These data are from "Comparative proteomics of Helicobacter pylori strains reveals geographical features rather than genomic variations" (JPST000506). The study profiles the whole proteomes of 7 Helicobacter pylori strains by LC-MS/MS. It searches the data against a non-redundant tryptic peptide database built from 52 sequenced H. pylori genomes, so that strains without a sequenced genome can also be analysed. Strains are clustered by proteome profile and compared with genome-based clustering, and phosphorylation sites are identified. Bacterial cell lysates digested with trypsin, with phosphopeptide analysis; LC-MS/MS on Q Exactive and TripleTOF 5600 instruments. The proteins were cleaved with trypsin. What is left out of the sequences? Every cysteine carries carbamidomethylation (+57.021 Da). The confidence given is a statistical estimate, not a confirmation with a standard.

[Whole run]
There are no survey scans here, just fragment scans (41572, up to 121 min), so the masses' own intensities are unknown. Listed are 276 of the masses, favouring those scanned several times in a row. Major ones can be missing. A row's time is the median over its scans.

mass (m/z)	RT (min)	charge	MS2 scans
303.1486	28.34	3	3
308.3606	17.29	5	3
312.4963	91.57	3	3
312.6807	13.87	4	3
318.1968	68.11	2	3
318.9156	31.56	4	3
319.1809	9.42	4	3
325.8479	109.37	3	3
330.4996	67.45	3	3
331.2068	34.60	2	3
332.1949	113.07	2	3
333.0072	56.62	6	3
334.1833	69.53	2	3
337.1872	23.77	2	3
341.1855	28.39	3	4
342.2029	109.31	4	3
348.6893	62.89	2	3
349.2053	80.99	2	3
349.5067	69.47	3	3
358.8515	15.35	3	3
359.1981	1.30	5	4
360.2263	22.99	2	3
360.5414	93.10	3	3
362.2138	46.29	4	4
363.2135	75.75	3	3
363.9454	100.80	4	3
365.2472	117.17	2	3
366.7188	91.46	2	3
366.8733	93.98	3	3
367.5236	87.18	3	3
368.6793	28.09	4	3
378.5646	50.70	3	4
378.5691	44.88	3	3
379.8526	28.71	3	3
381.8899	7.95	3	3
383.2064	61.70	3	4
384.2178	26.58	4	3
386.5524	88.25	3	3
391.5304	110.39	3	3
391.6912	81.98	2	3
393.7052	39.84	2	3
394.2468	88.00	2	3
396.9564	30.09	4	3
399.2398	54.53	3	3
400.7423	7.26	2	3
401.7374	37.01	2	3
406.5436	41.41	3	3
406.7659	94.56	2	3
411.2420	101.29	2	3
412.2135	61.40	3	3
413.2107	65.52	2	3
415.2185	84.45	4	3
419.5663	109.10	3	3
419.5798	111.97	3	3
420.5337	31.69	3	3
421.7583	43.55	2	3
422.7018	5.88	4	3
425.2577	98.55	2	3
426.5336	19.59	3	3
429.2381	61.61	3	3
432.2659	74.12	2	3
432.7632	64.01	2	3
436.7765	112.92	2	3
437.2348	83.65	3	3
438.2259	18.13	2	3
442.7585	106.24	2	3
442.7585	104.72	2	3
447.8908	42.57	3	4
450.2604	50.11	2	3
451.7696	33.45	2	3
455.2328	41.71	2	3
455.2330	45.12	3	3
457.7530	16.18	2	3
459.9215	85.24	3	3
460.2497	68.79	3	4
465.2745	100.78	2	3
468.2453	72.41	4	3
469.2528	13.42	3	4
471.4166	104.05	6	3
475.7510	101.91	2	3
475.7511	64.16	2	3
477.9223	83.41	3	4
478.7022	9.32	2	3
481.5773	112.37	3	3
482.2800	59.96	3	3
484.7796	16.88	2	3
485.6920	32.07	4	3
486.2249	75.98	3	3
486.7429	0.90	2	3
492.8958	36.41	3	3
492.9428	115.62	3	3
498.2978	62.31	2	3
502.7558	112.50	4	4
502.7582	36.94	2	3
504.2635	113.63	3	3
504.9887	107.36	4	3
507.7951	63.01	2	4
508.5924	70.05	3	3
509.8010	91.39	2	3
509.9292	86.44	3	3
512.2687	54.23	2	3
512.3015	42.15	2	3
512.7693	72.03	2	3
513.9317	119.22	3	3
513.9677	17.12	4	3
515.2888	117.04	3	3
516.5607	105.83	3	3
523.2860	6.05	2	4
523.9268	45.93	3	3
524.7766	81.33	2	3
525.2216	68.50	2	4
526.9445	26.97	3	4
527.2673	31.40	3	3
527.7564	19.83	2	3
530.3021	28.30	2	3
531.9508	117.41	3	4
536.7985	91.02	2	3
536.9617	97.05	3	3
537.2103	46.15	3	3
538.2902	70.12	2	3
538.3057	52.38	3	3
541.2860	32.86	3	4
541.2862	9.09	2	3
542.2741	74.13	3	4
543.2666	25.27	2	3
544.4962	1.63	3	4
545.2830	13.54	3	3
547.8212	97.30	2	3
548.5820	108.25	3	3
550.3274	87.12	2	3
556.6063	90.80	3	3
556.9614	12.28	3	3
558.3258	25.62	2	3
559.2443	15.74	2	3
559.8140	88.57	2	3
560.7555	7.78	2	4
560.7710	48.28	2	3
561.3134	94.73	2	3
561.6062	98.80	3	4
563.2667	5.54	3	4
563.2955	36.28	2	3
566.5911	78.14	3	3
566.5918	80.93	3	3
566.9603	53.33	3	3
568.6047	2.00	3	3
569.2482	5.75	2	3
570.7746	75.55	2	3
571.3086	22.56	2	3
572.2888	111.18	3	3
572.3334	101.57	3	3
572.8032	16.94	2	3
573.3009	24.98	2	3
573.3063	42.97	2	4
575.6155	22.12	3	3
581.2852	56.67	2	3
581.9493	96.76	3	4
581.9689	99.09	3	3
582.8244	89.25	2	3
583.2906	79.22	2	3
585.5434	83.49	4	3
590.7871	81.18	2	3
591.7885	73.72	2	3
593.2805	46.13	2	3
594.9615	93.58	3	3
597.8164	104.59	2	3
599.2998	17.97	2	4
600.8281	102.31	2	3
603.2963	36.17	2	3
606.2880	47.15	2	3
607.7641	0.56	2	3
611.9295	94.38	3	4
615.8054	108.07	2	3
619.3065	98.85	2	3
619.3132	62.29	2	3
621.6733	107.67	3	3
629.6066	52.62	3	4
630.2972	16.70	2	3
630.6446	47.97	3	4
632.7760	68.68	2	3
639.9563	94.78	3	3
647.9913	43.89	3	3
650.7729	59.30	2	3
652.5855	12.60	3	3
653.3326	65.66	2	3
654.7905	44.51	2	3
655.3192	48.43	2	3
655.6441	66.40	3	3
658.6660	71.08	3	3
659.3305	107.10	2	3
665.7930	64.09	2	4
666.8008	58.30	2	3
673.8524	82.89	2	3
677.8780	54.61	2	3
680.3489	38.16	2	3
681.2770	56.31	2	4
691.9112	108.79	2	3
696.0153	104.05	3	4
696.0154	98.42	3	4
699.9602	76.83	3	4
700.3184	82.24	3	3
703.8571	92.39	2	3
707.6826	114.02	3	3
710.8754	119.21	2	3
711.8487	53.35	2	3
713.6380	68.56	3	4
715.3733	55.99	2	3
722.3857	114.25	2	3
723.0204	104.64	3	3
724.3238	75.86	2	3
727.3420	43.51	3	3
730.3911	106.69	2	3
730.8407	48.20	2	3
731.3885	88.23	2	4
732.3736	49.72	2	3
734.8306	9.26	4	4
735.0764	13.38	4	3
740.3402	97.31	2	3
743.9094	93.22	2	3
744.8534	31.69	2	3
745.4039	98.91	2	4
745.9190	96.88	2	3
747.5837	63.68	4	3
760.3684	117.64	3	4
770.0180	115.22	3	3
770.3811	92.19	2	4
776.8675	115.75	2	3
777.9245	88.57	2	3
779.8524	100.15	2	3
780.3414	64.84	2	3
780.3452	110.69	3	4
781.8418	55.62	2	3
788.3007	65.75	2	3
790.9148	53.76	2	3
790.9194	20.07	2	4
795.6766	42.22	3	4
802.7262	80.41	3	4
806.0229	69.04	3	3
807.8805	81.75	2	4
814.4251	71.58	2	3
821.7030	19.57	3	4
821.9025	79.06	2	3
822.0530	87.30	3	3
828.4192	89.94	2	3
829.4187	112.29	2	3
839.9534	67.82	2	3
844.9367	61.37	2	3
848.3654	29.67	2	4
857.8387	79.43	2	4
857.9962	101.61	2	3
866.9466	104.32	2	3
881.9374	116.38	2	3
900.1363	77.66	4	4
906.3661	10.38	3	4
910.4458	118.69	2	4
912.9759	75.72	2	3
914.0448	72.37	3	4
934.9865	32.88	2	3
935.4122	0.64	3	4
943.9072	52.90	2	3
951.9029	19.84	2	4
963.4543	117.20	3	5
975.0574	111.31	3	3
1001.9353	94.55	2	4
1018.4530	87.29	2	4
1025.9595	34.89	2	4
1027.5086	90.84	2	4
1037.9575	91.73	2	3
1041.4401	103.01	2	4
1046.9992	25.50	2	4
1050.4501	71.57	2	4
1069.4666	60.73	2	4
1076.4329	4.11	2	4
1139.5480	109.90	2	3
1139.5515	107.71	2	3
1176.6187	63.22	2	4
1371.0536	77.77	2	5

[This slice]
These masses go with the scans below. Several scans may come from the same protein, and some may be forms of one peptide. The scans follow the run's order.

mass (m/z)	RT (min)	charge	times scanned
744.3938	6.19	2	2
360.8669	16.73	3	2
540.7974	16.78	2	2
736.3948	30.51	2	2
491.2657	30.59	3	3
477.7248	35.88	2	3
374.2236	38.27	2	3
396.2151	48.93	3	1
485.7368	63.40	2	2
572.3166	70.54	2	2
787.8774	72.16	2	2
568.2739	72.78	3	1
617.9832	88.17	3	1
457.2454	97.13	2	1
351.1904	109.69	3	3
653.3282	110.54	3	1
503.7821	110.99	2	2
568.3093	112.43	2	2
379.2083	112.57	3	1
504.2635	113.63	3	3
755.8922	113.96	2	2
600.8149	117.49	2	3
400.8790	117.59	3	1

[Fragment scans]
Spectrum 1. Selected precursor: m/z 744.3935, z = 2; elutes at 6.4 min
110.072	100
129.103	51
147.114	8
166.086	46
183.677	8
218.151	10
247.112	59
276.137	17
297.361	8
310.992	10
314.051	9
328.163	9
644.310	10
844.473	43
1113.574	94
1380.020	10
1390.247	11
Best match: VM(+15.99)KPGDPVTTEVAK
Estimated confidence: 90%
Also possible: n/a
From: Bifunctional DNA-directed RNA polymerase subunit beta-beta' (rpoBC, O25806)
Peak labels: 1113.57 (y11), 247.11 (b2), 129.10 (y1-H2O), 844.47 (y8), 276.14 (int. M(+15.99)K), 218.15 (y2), 644.31 (b6), 147.11 (y1)

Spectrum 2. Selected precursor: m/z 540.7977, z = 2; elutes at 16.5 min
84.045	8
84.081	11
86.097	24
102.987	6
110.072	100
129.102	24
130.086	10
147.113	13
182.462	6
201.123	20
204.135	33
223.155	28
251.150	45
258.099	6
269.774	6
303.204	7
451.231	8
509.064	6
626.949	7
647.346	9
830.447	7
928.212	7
Best match: HLAEPVMVGK
Estimated confidence: 99%
Also possible: n/a
From: Bifunctional DNA-directed RNA polymerase subunit beta-beta' (rpoBC, O25806)
Peak labels: 110.07 (immonium H), 251.15 (b2), 204.14 (y2), 223.16 (a2), 129.10 (y1-H2O), 86.10 (immonium L/I), 147.11 (y1), 84.08 (immonium K-NH3), 130.09 (y1-NH3), 647.35 (b6), 84.05 (immonium E-H2O), 451.23 (b4), 303.20 (y3), 830.45 (y8)

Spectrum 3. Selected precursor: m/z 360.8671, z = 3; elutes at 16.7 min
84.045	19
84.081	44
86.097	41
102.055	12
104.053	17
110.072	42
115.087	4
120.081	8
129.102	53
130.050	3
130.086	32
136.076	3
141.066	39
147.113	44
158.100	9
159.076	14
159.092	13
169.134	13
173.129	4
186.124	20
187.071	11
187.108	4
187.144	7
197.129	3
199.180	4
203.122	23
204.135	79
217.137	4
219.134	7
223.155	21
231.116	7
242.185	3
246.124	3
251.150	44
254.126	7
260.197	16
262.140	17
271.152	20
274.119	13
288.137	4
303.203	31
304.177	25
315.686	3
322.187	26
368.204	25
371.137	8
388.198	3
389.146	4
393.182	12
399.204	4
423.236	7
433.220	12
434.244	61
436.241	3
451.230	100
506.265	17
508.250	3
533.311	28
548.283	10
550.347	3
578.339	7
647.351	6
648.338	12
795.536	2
The same neutral mass as scan 2, in a different charge state and at about the same time. Shared peaks include that scan's b2, b4, b6, y1, y2 and y3.
Best match: HLAEPVMVGK
Estimated confidence: 99%
Also possible: n/a
From: Bifunctional DNA-directed RNA polymerase subunit beta-beta' (rpoBC, O25806)
Peak labels: 451.23 (b4), 204.14 (y2), 434.24 (y4), 129.10 (y1-H2O), 84.08 (immonium K-NH3), 147.11 (y1), 251.15 (b2), 110.07 (immonium H), 86.10 (immonium L/I), 130.09 (y1-NH3), 303.20 (y3), 533.31 (y5), 322.19 (b3), 304.18 (b3-H2O), 203.12 (int. VM-CO), 223.16 (a2), 186.12 (y2-H2O), 84.05 (immonium E-H2O), 104.05 (immonium M), 169.13 (int. PV-CO), 102.06 (immonium E), 433.22 (b4-H2O), 548.28 (b5), 423.24 (a4), 231.12 (int. VM), 647.35 (b6), 288.14 (int. MVG), 187.11 (y2-NH3), 197.13 (int. PV), 315.69 (y6²⁺)

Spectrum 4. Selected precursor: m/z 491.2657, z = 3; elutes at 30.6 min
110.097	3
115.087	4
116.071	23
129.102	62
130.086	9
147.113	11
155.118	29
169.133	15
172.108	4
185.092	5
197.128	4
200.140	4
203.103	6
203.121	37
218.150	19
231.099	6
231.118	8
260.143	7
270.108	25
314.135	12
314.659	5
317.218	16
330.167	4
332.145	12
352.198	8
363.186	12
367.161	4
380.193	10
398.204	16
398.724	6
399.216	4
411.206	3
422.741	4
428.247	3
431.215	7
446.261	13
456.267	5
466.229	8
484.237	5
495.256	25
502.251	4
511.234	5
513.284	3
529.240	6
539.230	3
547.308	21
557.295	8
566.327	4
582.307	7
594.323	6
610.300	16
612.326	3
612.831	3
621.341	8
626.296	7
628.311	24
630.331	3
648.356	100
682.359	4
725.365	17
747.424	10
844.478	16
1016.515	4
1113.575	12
Compared with scan 1, the neutral mass is about 16.00 Da lighter. Recurring here: scan 1's y1, y2, y8 and y11. Shifted by that mass: scan 1's b2 to 231.12, b6 to 628.31.
Best match: VMKPGDPVTTEVAK
Estimated confidence: 99%
Also possible: n/a
From: Bifunctional DNA-directed RNA polymerase subunit beta-beta' (rpoBC, O25806)
Peak labels: 648.36 (y6), 129.10 (y1-H2O), 203.12 (a2), 270.11 (int. PGD), 628.31 (b6), 547.31 (y5), 218.15 (y2), 725.37 (b7), 317.22 (y3), 610.30 (b6-H2O), 398.20 (int. KPGD), 844.48 (y8), 169.13 (int. PV-CO), 446.26 (y4), 1113.58 (y11), 332.15 (int. TTE), 363.19 (b7²⁺), 314.14 (int. TTE-H2O), 147.11 (y1), 747.42 (y7), 130.09 (y1-NH3), 621.34 (y12²⁺), 557.30 (y11²⁺), 466.23 (int. PGDPV), 231.12 (b2), 431.22 (int. VTTE), 260.14 (int. MK), 203.10 (int. TT), 231.10 (int. TE), 456.27 (b4), 314.66 (b6²⁺), 185.09 (int. TT-H2O), 197.13 (int. PV), 422.74 (y8²⁺), 200.14 (y2-H2O), 367.16 (int. PGDP), 330.17 (int. TEV), 612.83 (y12-NH3²⁺), 428.25 (y4-H2O), 513.28 (b5)

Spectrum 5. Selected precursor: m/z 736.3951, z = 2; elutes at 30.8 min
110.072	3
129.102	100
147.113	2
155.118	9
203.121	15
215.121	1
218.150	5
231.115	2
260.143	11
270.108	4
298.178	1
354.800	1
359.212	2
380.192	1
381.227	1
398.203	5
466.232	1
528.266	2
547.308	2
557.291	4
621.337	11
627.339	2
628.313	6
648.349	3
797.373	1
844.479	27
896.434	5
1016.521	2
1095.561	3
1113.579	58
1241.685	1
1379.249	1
The same neutral mass as scan 4, in a different charge state and at about the same time. Shared peaks include that scan's y1, y2, y5, y6, y8, y11, y11²⁺ and y12²⁺.
Best match: VMKPGDPVTTEVAK
Estimated confidence: 99%
Also possible: n/a
From: Bifunctional DNA-directed RNA polymerase subunit beta-beta' (rpoBC, O25806)
Peak labels: 129.10 (y1-H2O), 1113.58 (y11), 844.48 (y8), 203.12 (a2), 260.14 (int. MK), 621.34 (y12²⁺), 628.31 (b6), 218.15 (y2), 398.20 (int. KPGD), 270.11 (int. PGD), 557.29 (y11²⁺), 648.35 (y6), 1095.56 (y11-H2O), 147.11 (y1), 1016.52 (y10), 528.27 (int. PVTTE), 359.21 (b3), 231.12 (b2), 627.34 (int. PVTTEV), 547.31 (y5), 1241.69 (y12), 466.23 (int. PGDPV), 298.18 (int. PVT)

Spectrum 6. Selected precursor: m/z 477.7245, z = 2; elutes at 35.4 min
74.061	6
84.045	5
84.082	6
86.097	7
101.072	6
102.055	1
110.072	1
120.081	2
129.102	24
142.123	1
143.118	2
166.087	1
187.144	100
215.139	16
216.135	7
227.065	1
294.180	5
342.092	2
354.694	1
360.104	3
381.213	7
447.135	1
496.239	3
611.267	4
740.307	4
Best match: TLEDDSKF
Estimated confidence: 99%
Also possible: n/a
From: a variant or close relative of Bifunctional DNA-directed RNA polymerase subunit beta-beta' (rpoBC, O25806)
Peak labels: 187.14 (a2), 215.14 (b2), 86.10 (immonium L/I), 216.14 (int. SK), 381.21 (y3), 84.08 (immonium K-NH3), 74.06 (a1), 294.18 (y2), 84.05 (immonium E-H2O), 611.27 (y5), 740.31 (y6), 496.24 (y4), 360.10 (int. EDD), 342.09 (int. EDD-H2O), 120.08 (immonium F), 447.14 (int. EDDS), 166.09 (y1), 102.06 (immonium E)

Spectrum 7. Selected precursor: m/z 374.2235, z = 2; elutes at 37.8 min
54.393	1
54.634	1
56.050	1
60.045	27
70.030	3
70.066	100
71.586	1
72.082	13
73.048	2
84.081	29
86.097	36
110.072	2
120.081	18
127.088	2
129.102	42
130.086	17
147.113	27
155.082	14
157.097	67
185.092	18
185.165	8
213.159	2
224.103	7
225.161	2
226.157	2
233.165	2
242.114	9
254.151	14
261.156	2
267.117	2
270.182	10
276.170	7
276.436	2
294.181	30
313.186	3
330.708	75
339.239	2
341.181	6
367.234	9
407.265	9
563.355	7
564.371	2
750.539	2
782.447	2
Best match: SPGVIFK
Estimated confidence: 99%
Also possible: n/a
From: Bifunctional DNA-directed RNA polymerase subunit beta-beta' (rpoBC, O25806)
Peak labels: 70.07 (immonium P), 330.71 (y6²⁺), 157.10 (a2), 129.10 (y1-H2O), 86.10 (immonium L/I), 294.18 (y2), 84.08 (immonium K-NH3), 60.05 (a1), 147.11 (y1), 185.09 (b2), 120.08 (immonium F), 130.09 (y1-NH3), 254.15 (int. PGV), 155.08 (int. PG), 72.08 (immonium V), 270.18 (int. GVI), 242.11 (b3), 367.23 (int. PGVI), 407.27 (y3), 185.17 (int. VI-CO), 224.10 (b3-H2O), 276.17 (y2-H2O), 563.36 (y5), 341.18 (b4), 313.19 (a4), 127.09 (int. PG-CO), 213.16 (int. VI)

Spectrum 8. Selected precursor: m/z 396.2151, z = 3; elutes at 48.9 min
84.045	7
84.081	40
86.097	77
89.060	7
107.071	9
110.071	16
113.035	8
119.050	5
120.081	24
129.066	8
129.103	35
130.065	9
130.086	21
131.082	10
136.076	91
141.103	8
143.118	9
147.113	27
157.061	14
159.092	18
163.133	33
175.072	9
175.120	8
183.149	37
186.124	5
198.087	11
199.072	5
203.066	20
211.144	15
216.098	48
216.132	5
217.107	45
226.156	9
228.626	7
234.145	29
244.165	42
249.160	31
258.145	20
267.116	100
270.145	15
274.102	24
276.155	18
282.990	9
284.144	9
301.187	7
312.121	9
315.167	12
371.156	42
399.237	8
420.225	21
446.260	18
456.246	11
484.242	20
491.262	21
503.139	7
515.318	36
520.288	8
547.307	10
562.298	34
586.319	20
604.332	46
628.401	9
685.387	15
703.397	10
Best match: SDAPIVGTGIEK
Estimated confidence: 99%
Also possible: n/a
From: Bifunctional DNA-directed RNA polymerase subunit beta-beta' (rpoBC, O25806)
Peak labels: 86.10 (immonium L/I), 216.10 (int. GTG), 604.33 (y6), 371.16 (b4), 84.08 (immonium K-NH3), 129.10 (y1-H2O), 147.11 (y1), 274.10 (b3), 130.09 (y1-NH3), 203.07 (b2), 258.15 (y2-H2O), 586.32 (y6-H2O), 484.24 (b5), 276.16 (y2), 446.26 (y4), 685.39 (y7-H2O), 315.17 (int. VGTG), 198.09 (int. GTG-H2O), 456.25 (a5), 703.40 (y7), 547.31 (y5), 175.07 (a2), 84.05 (immonium E-H2O)

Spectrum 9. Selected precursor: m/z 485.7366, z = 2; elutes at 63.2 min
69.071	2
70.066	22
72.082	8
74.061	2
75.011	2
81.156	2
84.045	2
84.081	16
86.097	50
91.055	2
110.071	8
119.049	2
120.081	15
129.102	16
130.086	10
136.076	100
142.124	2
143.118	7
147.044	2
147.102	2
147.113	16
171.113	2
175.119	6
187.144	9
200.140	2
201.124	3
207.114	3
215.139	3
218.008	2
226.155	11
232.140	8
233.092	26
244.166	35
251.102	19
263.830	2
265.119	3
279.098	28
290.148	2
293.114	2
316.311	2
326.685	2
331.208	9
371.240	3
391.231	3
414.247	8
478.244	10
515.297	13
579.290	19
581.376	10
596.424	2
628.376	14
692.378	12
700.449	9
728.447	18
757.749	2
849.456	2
Best match: YDLTM(+15.99)VGR
Estimated confidence: 99%
Also possible: n/a
From: Bifunctional DNA-directed RNA polymerase subunit beta-beta' (rpoBC, O25806)
Peak labels: 136.08 (immonium Y), 86.10 (immonium L/I), 279.10 (b2), 579.29 (y5), 251.10 (a2), 628.38 (y6-CH4SO), 515.30 (y5-CH4SO), 692.38 (y6), 478.24 (y4), 331.21 (y3), 72.08 (immonium V), 414.25 (y4-CH4SO), 232.14 (y2), 175.12 (y1), 74.06 (immonium T), 290.15 (y5²⁺)
Another precursor seems to contribute: TLRPLFPK/2 at m/z 486.31, with 147.11 (y1), 215.14 (b2), 244.17 (y2), 371.24 (b3), 391.23 (y3), 581.38 (b5), 728.45 (b6)

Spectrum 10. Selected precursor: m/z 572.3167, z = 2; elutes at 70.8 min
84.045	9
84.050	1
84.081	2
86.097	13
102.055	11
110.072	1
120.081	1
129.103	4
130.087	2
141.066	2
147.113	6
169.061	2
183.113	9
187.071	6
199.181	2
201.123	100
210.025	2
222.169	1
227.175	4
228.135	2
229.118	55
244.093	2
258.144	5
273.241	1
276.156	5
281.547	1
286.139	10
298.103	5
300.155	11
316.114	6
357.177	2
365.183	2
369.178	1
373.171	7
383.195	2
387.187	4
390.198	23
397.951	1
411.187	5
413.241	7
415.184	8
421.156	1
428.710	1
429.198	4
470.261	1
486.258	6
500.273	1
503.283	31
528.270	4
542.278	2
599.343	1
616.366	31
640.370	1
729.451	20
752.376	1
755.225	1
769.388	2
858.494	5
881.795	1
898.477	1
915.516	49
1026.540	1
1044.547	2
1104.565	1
Best match: VEGEIILNEK
Estimated confidence: 99%
Also possible: n/a
From: a variant or close relative of Bifunctional DNA-directed RNA polymerase subunit beta-beta' (rpoBC, O25806)
Peak labels: 201.12 (a2), 229.12 (b2), 915.52 (y8), 503.28 (y4), 616.37 (y5), 390.20 (y3), 729.45 (y6), 86.10 (immonium L/I), 300.16 (int. GEI), 102.06 (immonium E), 286.14 (b3), 84.05 (immonium E-H2O), 415.18 (b4), 413.24 (int. GEII), 373.17 (y3-NH3), 187.07 (int. EG), 147.11 (y1), 316.11 (int. EGE), 486.26 (y4-NH3), 276.16 (y2), 258.14 (a3), 298.10 (int. EGE-H2O), 858.49 (y7), 129.10 (y1-H2O), 429.20 (int. EGEI), 387.19 (a4), 227.18 (int. II), 528.27 (b5), 199.18 (int. II-CO), 244.09 (int. NE), 84.08 (immonium K-NH3), 228.14 (int. LN), 357.18 (int. LNE), 130.09 (y1-NH3), 169.06 (int. EG-H2O), 1026.54 (y9-H2O), 500.27 (a5), 599.34 (y5-NH3), 470.26 (int. ILNE)

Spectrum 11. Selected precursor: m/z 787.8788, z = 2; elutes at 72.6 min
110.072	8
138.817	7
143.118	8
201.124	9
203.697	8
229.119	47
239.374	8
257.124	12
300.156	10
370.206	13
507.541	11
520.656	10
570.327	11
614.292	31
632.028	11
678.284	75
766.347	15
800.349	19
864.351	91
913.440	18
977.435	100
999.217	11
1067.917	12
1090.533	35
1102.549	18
Best match: VEAGQIIADGPSM(+15.99)DR
Estimated confidence: 90%
Also possible: n/a
From: a variant or close relative of Bifunctional DNA-directed RNA polymerase subunit beta-beta' (rpoBC, O25806)
Peak labels: 977.44 (y9), 864.35 (y8), 678.28 (y6), 229.12 (b2), 614.29 (y6-CH4SO), 800.35 (y8-CH4SO), 913.44 (y9-CH4SO), 370.21 (int. AGQI), 257.12 (int. AGQ), 300.16 (b3), 201.12 (a2)

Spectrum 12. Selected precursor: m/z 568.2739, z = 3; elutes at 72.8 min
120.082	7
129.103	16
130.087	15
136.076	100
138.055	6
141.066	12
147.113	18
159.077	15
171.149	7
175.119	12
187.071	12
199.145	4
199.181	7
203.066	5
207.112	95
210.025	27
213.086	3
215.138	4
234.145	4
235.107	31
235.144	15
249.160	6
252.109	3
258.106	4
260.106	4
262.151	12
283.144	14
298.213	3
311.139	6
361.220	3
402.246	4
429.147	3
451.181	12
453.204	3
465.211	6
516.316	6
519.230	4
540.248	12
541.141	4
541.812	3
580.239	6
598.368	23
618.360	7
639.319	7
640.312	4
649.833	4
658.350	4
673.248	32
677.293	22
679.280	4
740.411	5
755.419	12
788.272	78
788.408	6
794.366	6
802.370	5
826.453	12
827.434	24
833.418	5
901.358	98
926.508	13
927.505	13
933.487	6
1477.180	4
Best match: GEAM(+15.99)TDGVVSSHDILR
Estimated confidence: 90%
Also possible: n/a
From: a variant or close relative of Bifunctional DNA-directed RNA polymerase subunit beta-beta' (rpoBC, O25806)
Peak labels: 827.43 (y7), 159.08 (a2), 927.51 (y8 M+1), 926.51 (y8), 175.12 (y1), 187.07 (b2), 516.32 (y4), 740.41 (y6), 258.11 (b3), 649.83 (y12²⁺), 541.81 (y10²⁺)

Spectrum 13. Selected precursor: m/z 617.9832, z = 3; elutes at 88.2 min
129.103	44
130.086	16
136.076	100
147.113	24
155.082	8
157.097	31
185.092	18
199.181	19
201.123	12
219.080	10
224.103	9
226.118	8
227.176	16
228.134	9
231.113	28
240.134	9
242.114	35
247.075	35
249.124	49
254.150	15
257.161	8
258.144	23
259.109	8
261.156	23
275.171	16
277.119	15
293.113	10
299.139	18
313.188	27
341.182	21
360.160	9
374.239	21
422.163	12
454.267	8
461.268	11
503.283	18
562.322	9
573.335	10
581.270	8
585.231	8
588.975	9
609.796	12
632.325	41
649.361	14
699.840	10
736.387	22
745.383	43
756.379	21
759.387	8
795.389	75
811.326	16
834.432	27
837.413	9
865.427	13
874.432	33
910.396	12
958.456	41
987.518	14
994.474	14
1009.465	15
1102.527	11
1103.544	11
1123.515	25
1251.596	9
Relative to scan 7, the neutral mass is about 1104.50 Da heavier. Recurring here: that scan's b2, b3, b4 and y1.
Best match: SPGVIFKEEESSTSLNK
Estimated confidence: 99%
Also possible: n/a
From: Bifunctional DNA-directed RNA polymerase subunit beta-beta' (rpoBC, O25806)
Peak labels: 129.10 (y1-H2O), 632.33 (y6-NH3), 242.11 (b3), 874.43 (y16-NH3²⁺), 157.10 (a2), 313.19 (a4), 834.43 (y15²⁺), 1123.52 (y10), 147.11 (y1), 261.16 (y2), 736.39 (y7), 374.24 (y3), 756.38 (y13²⁺), 341.18 (b4), 185.09 (b2), 130.09 (y1-NH3), 254.15 (int. PGV), 994.47 (y9), 987.52 (b9), 649.36 (y6), 865.43 (y8), 461.27 (y4), 699.84 (y12²⁺), 1251.60 (y11), 562.32 (y5), 224.10 (b3-H2O), 588.98 (y16³⁺), 454.27 (b5)

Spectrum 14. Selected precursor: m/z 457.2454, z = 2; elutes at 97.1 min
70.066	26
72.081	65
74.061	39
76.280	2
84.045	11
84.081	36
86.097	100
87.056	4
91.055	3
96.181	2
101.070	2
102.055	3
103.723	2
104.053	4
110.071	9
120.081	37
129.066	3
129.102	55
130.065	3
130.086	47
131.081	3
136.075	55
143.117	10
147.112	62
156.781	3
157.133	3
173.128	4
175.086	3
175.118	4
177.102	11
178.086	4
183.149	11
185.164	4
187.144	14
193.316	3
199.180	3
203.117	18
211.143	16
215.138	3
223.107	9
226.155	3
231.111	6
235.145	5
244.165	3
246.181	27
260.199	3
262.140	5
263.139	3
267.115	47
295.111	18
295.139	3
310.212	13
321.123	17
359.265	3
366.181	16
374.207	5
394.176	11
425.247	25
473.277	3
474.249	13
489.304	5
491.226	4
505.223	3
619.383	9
Best match: M(+15.99)FYPLVK
Estimated confidence: 85%
Also possible: n/a
From: Bifunctional DNA-directed RNA polymerase subunit beta-beta' (rpoBC, O25806)
Peak labels: 86.10 (immonium L/I), 72.08 (immonium V), 147.11 (y1), 129.10 (y1-H2O), 136.08 (immonium Y), 267.12 (a2), 130.09 (y1-NH3), 120.08 (immonium F), 84.08 (immonium K-NH3), 246.18 (y2), 70.07 (immonium P), 425.25 (parent-CH4SO²⁺), 295.11 (b2), 211.14 (int. PL), 310.21 (int. PLV), 183.15 (int. PL-CO), 394.18 (b3-CH4SO), 619.38 (y5), 231.11 (b2-CH4SO), 374.21 (int. YPL), 104.05 (immonium M), 491.23 (b4-CH4SO), 359.27 (y3), 473.28 (int. YPLV)

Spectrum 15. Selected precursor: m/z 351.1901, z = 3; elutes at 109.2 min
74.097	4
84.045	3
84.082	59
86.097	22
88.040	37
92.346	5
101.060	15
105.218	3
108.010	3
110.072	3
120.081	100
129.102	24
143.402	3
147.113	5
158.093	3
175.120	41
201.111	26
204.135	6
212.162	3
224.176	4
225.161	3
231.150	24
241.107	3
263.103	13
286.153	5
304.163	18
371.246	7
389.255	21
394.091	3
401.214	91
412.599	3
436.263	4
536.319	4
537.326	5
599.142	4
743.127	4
Best match: KLFFDPER
Estimated confidence: 99%
Also possible: n/a
From: Bifunctional DNA-directed RNA polymerase subunit beta-beta' (rpoBC, O25806)
Peak labels: 120.08 (immonium F), 401.21 (y3), 84.08 (immonium K-NH3), 175.12 (y1), 88.04 (immonium D), 201.11 (y3²⁺), 86.10 (immonium L/I), 389.26 (b3), 304.16 (y2), 263.10 (int. FD), 371.25 (b3-H2O), 286.15 (y2-H2O), 224.18 (b2-H2O), 536.32 (b4), 84.05 (immonium E-H2O), 225.16 (b2-NH3), 158.09 (y1-NH3)

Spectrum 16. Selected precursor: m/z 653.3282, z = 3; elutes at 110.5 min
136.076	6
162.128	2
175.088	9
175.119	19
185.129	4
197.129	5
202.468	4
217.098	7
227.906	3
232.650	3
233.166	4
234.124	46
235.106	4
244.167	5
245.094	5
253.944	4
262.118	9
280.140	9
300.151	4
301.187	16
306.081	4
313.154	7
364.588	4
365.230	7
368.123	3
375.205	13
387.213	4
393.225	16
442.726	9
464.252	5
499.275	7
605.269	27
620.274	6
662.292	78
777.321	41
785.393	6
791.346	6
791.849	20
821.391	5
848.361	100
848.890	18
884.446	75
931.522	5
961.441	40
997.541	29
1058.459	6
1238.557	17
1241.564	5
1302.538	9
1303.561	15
Best match: VGDKVEAGQIIADGPSMDR
Estimated confidence: 90%
Also possible: n/a
From: a variant or close relative of Bifunctional DNA-directed RNA polymerase subunit beta-beta' (rpoBC, O25806)
Peak labels: 848.36 (y8), 662.29 (y6), 884.45 (b9), 777.32 (y7), 961.44 (y9), 997.54 (b10), 605.27 (y5), 175.12 (y1), 442.73 (b9²⁺), 499.28 (b10²⁺), 185.13 (int. IA)
Another precursor seems to contribute: NFIAAHPM(+15.99)CGTEFYGPK/3 at m/z 652.63, with 244.17 (y2), 262.12 (b2), 301.19 (y3), 375.21 (b3), 464.25 (y4), 1058.46 (b9)

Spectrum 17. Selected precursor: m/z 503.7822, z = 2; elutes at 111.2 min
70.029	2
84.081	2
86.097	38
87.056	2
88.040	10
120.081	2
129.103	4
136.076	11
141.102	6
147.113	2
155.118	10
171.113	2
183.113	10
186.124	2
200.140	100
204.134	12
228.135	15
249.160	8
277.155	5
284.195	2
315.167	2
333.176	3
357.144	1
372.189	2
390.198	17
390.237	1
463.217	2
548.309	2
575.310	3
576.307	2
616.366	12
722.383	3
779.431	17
Best match: NIYILGEGK
Estimated confidence: 99%
Also possible: n/a
From: a variant or close relative of Bifunctional DNA-directed RNA polymerase subunit beta-beta' (rpoBC, O25806)
Peak labels: 200.14 (a2), 86.10 (immonium L/I), 390.20 (y4), 779.43 (y7), 228.14 (b2), 616.37 (y6), 204.13 (y2), 136.08 (immonium Y), 249.16 (int. IY-CO), 277.16 (int. IY), 129.10 (y1-H2O), 333.18 (y3), 84.08 (immonium K-NH3), 186.12 (y2-H2O), 87.06 (a1), 147.11 (y1), 315.17 (y3-H2O), 171.11 (int. LG), 284.20 (int. ILG), 372.19 (y4-H2O), 390.24 (int. IYI)

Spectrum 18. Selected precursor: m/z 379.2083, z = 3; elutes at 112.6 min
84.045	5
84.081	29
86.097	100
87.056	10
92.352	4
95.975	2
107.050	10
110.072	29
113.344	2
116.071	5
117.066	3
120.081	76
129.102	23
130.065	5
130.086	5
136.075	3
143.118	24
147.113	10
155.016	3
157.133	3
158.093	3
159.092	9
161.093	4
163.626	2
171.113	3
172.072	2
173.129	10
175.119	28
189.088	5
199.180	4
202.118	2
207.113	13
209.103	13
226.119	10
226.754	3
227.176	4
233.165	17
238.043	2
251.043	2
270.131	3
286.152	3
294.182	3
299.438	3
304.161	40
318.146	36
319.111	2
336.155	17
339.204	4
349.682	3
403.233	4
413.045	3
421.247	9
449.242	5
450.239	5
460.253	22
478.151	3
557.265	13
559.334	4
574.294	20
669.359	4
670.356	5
Best match: TSFIINGVER
Estimated confidence: 99%
Also possible: n/a
From: Bifunctional DNA-directed RNA polymerase subunit beta-beta' (rpoBC, O25806)
Peak labels: 86.10 (immonium L/I), 120.08 (immonium F), 304.16 (y2), 318.15 (b3-H2O), 175.12 (y1), 460.25 (y4), 574.29 (y5), 336.16 (b3), 557.27 (y5-NH3), 87.06 (immonium N), 421.25 (a4), 189.09 (b2), 84.05 (immonium E-H2O), 449.24 (b4), 670.36 (y6-NH3), 227.18 (int. II), 199.18 (int. II-CO), 403.23 (y3), 669.36 (y6-H2O), 161.09 (a2), 286.15 (y2-H2O), 158.09 (y1-NH3), 202.12 (y3²⁺), 172.07 (int. NG)

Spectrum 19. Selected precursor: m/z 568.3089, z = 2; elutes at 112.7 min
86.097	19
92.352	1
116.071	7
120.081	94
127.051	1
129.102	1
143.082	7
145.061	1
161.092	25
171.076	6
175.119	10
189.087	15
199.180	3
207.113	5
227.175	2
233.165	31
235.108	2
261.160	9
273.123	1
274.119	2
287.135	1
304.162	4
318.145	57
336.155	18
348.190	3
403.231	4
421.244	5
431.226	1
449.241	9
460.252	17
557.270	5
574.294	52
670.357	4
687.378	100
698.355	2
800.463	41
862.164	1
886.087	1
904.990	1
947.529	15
The same neutral mass as scan 18, in a different charge state and at about the same time. Recurring here: that scan's b2, b3, b4, y1, y2, y3, y4 and y5.
Best match: TSFIINGVER
Estimated confidence: 99%
Also possible: n/a
From: Bifunctional DNA-directed RNA polymerase subunit beta-beta' (rpoBC, O25806)
Peak labels: 687.38 (y6), 120.08 (immonium F), 318.15 (b3-H2O), 574.29 (y5), 800.46 (y7), 233.17 (int. FI-CO), 161.09 (a2), 86.10 (immonium L/I), 336.16 (b3), 460.25 (y4), 189.09 (b2), 947.53 (y8), 175.12 (y1), 449.24 (b4), 261.16 (int. FI), 171.08 (b2-H2O), 207.11 (int. SF-CO), 557.27 (y5-NH3), 421.24 (a4), 670.36 (y6-NH3), 403.23 (y3), 304.16 (y2), 199.18 (int. II-CO), 348.19 (int. SFI), 235.11 (int. SF), 227.18 (int. II), 287.14 (y2-NH3), 431.23 (b4-H2O)

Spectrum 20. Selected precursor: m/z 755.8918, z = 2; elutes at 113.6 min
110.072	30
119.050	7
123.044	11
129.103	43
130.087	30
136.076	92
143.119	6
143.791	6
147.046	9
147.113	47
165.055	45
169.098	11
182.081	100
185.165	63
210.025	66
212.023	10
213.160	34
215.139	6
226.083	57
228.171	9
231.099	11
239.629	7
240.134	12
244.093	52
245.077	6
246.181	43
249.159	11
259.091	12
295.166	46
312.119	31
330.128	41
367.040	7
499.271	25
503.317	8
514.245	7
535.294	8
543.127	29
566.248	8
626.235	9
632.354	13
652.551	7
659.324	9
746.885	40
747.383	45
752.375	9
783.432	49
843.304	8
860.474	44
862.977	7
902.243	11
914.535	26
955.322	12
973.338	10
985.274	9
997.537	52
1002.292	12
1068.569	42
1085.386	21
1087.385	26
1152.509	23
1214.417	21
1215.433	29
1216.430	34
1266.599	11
Best match: EEALAHLDESGIVK
Estimated confidence: 99%
Also possible: n/a
From: Bifunctional DNA-directed RNA polymerase subunit beta-beta' (rpoBC, O25806)
Peak labels: 997.54 (y9), 147.11 (y1), 747.38 (y7), 860.47 (y8), 246.18 (y2), 129.10 (y1-H2O), 1068.57 (y10), 330.13 (b3), 746.89 (parent-H2O²⁺), 312.12 (b3-H2O), 130.09 (y1-NH3), 110.07 (immonium H), 499.27 (y9²⁺), 1152.51 (b11), 632.35 (y6), 259.09 (b2), 231.10 (a2), 228.17 (y2-H2O), 503.32 (y5), 514.25 (b5)

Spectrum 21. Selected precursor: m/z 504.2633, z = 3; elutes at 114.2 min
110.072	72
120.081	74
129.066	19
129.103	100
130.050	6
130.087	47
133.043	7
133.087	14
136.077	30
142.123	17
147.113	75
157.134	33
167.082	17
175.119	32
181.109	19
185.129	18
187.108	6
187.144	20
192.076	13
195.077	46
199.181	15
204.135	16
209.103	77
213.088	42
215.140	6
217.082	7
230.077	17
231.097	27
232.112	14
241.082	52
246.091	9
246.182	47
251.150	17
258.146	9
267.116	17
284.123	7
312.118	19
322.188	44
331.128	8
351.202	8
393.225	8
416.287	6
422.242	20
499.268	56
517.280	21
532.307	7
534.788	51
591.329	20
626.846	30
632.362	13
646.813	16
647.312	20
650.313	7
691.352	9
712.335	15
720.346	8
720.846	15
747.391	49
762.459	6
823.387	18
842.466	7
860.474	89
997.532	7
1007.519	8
Same neutral mass as scan 20, in a different charge state. The peaks in common include scan 20's y1, y2, y6, y7, y8, y9 and y9²⁺.
Best match: EEALAHLDESGIVK
Estimated confidence: 99%
Also possible: n/a
From: Bifunctional DNA-directed RNA polymerase subunit beta-beta' (rpoBC, O25806)
Peak labels: 129.10 (y1-H2O), 860.47 (y8), 209.10 (int. AH), 147.11 (y1), 110.07 (immonium H), 499.27 (y9²⁺), 241.08 (b2-H2O), 534.79 (y10²⁺), 747.39 (y7), 130.09 (y1-NH3), 246.18 (y2), 322.19 (int. LAH), 157.13 (int. AL-CO), 626.85 (y12²⁺), 231.10 (a2), 591.33 (y11²⁺), 312.12 (b3-H2O), 181.11 (int. AH-CO), 185.13 (int. AL), 251.15 (int. HL), 632.36 (y6), 258.15 (int. SGI), 393.23 (int. ALAH), 997.53 (y9), 842.47 (y8-H2O), 217.08 (int. ES), 416.29 (y4)

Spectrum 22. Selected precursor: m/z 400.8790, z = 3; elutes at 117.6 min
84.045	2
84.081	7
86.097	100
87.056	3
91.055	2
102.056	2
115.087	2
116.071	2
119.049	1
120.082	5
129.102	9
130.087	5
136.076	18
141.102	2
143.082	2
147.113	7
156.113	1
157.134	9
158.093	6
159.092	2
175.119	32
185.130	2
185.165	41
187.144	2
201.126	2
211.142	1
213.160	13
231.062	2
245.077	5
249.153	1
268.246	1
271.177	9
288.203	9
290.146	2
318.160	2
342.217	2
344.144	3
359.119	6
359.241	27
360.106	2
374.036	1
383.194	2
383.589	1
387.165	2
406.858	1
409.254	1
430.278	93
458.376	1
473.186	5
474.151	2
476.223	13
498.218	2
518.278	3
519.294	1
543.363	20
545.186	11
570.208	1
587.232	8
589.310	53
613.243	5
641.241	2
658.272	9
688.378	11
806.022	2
Best match: IDDENALAAIR
Estimated confidence: 99%
Also possible: n/a
From: Bifunctional DNA-directed RNA polymerase subunit beta-beta' (rpoBC, O25806)
Peak labels: 86.10 (immonium L/I), 430.28 (y4), 175.12 (y1), 359.24 (y3), 543.36 (y5), 658.27 (b6), 271.18 (y2-NH3), 157.13 (int. AL-CO), 288.20 (y2), 587.23 (b5), 359.12 (int. DEN), 158.09 (y1-NH3), 473.19 (b4), 245.08 (int. DE), 87.06 (immonium N), 344.14 (b3), 474.15 (int. DDEN), 231.06 (int. DD), 185.13 (int. AL), 360.11 (int. DDE), 641.24 (b6-NH3), 115.09 (int. AA-CO), 84.05 (immonium E-H2O), 143.08 (int. AA), 102.06 (immonium E), 342.22 (y3-NH3), 201.13 (a2), 570.21 (b5-NH3)

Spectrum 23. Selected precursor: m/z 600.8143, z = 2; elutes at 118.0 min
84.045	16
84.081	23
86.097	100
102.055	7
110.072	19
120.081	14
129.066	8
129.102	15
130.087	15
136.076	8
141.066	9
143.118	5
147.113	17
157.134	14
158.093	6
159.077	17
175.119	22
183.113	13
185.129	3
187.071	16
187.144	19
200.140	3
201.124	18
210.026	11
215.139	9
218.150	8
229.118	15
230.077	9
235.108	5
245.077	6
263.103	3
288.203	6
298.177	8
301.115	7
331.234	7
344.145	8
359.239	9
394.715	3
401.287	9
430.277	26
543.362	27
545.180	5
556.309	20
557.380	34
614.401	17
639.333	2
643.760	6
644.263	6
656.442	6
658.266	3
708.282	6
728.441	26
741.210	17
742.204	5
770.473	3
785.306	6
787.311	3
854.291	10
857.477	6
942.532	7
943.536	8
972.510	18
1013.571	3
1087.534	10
The same neutral mass as scan 22, in a different charge state and at about the same time. The peaks in common include scan 22's b3, b6, y1, y2, y3, y4 and y5.
Best match: IDDENALAAIR
Estimated confidence: 99%
Also possible: n/a
From: Bifunctional DNA-directed RNA polymerase subunit beta-beta' (rpoBC, O25806)
Peak labels: 86.10 (immonium L/I), 543.36 (y5), 728.44 (y7), 430.28 (y4), 175.12 (y1), 201.12 (a2), 972.51 (y9), 614.40 (y6), 84.05 (immonium E-H2O), 229.12 (b2), 1087.53 (y10), 359.24 (y3), 344.15 (b3), 102.06 (immonium E), 857.48 (y8), 288.20 (y2), 158.09 (y1-NH3), 658.27 (b6)
Another precursor seems to contribute: GEAGDNVGVLLR/2 at m/z 600.32, with 187.07 (b2), 401.29 (y3), 557.38 (y5), 656.44 (y6), 942.53 (y9), 1013.57 (y10)

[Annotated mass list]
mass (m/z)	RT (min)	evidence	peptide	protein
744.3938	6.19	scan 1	VM(+15.99)KPGDPVTTEVAK	rpoBC
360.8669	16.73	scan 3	HLAEPVMVGK	rpoBC
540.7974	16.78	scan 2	HLAEPVMVGK	rpoBC
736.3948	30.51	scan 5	VMKPGDPVTTEVAK	rpoBC
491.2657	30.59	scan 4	VMKPGDPVTTEVAK	rpoBC
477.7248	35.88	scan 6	TLEDDSKF	a variant or close relative of rpoBC
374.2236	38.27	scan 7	SPGVIFK	rpoBC
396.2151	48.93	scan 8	SDAPIVGTGIEK	rpoBC
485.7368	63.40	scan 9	YDLTM(+15.99)VGR	rpoBC
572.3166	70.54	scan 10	VEGEIILNEK	a variant or close relative of rpoBC
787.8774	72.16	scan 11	VEAGQIIADGPSM(+15.99)DR	a variant or close relative of rpoBC
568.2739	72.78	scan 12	GEAM(+15.99)TDGVVSSHDILR	a variant or close relative of rpoBC
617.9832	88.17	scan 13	SPGVIFKEEESSTSLNK	rpoBC
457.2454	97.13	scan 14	M(+15.99)FYPLVK	rpoBC
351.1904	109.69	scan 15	KLFFDPER	rpoBC
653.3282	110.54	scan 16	VGDKVEAGQIIADGPSMDR	a variant or close relative of rpoBC
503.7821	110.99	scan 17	NIYILGEGK	a variant or close relative of rpoBC
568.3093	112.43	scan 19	TSFIINGVER	rpoBC
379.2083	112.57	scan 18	TSFIINGVER	rpoBC
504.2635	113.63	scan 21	EEALAHLDESGIVK	rpoBC
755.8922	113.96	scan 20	EEALAHLDESGIVK	rpoBC
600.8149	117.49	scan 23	IDDENALAAIR	rpoBC
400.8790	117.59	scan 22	IDDENALAAIR	rpoBC

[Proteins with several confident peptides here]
- Scans 1, 2, 3, 4, 5, 6, 7, 8, 9, 10, 11, 12, 13, 14, 15, 16, 17, 18, 19, 20, 21, 22 and 23: 17 peptides of Bifunctional DNA-directed RNA polymerase subunit beta-beta' (rpoBC, O25806) or of its close relatives.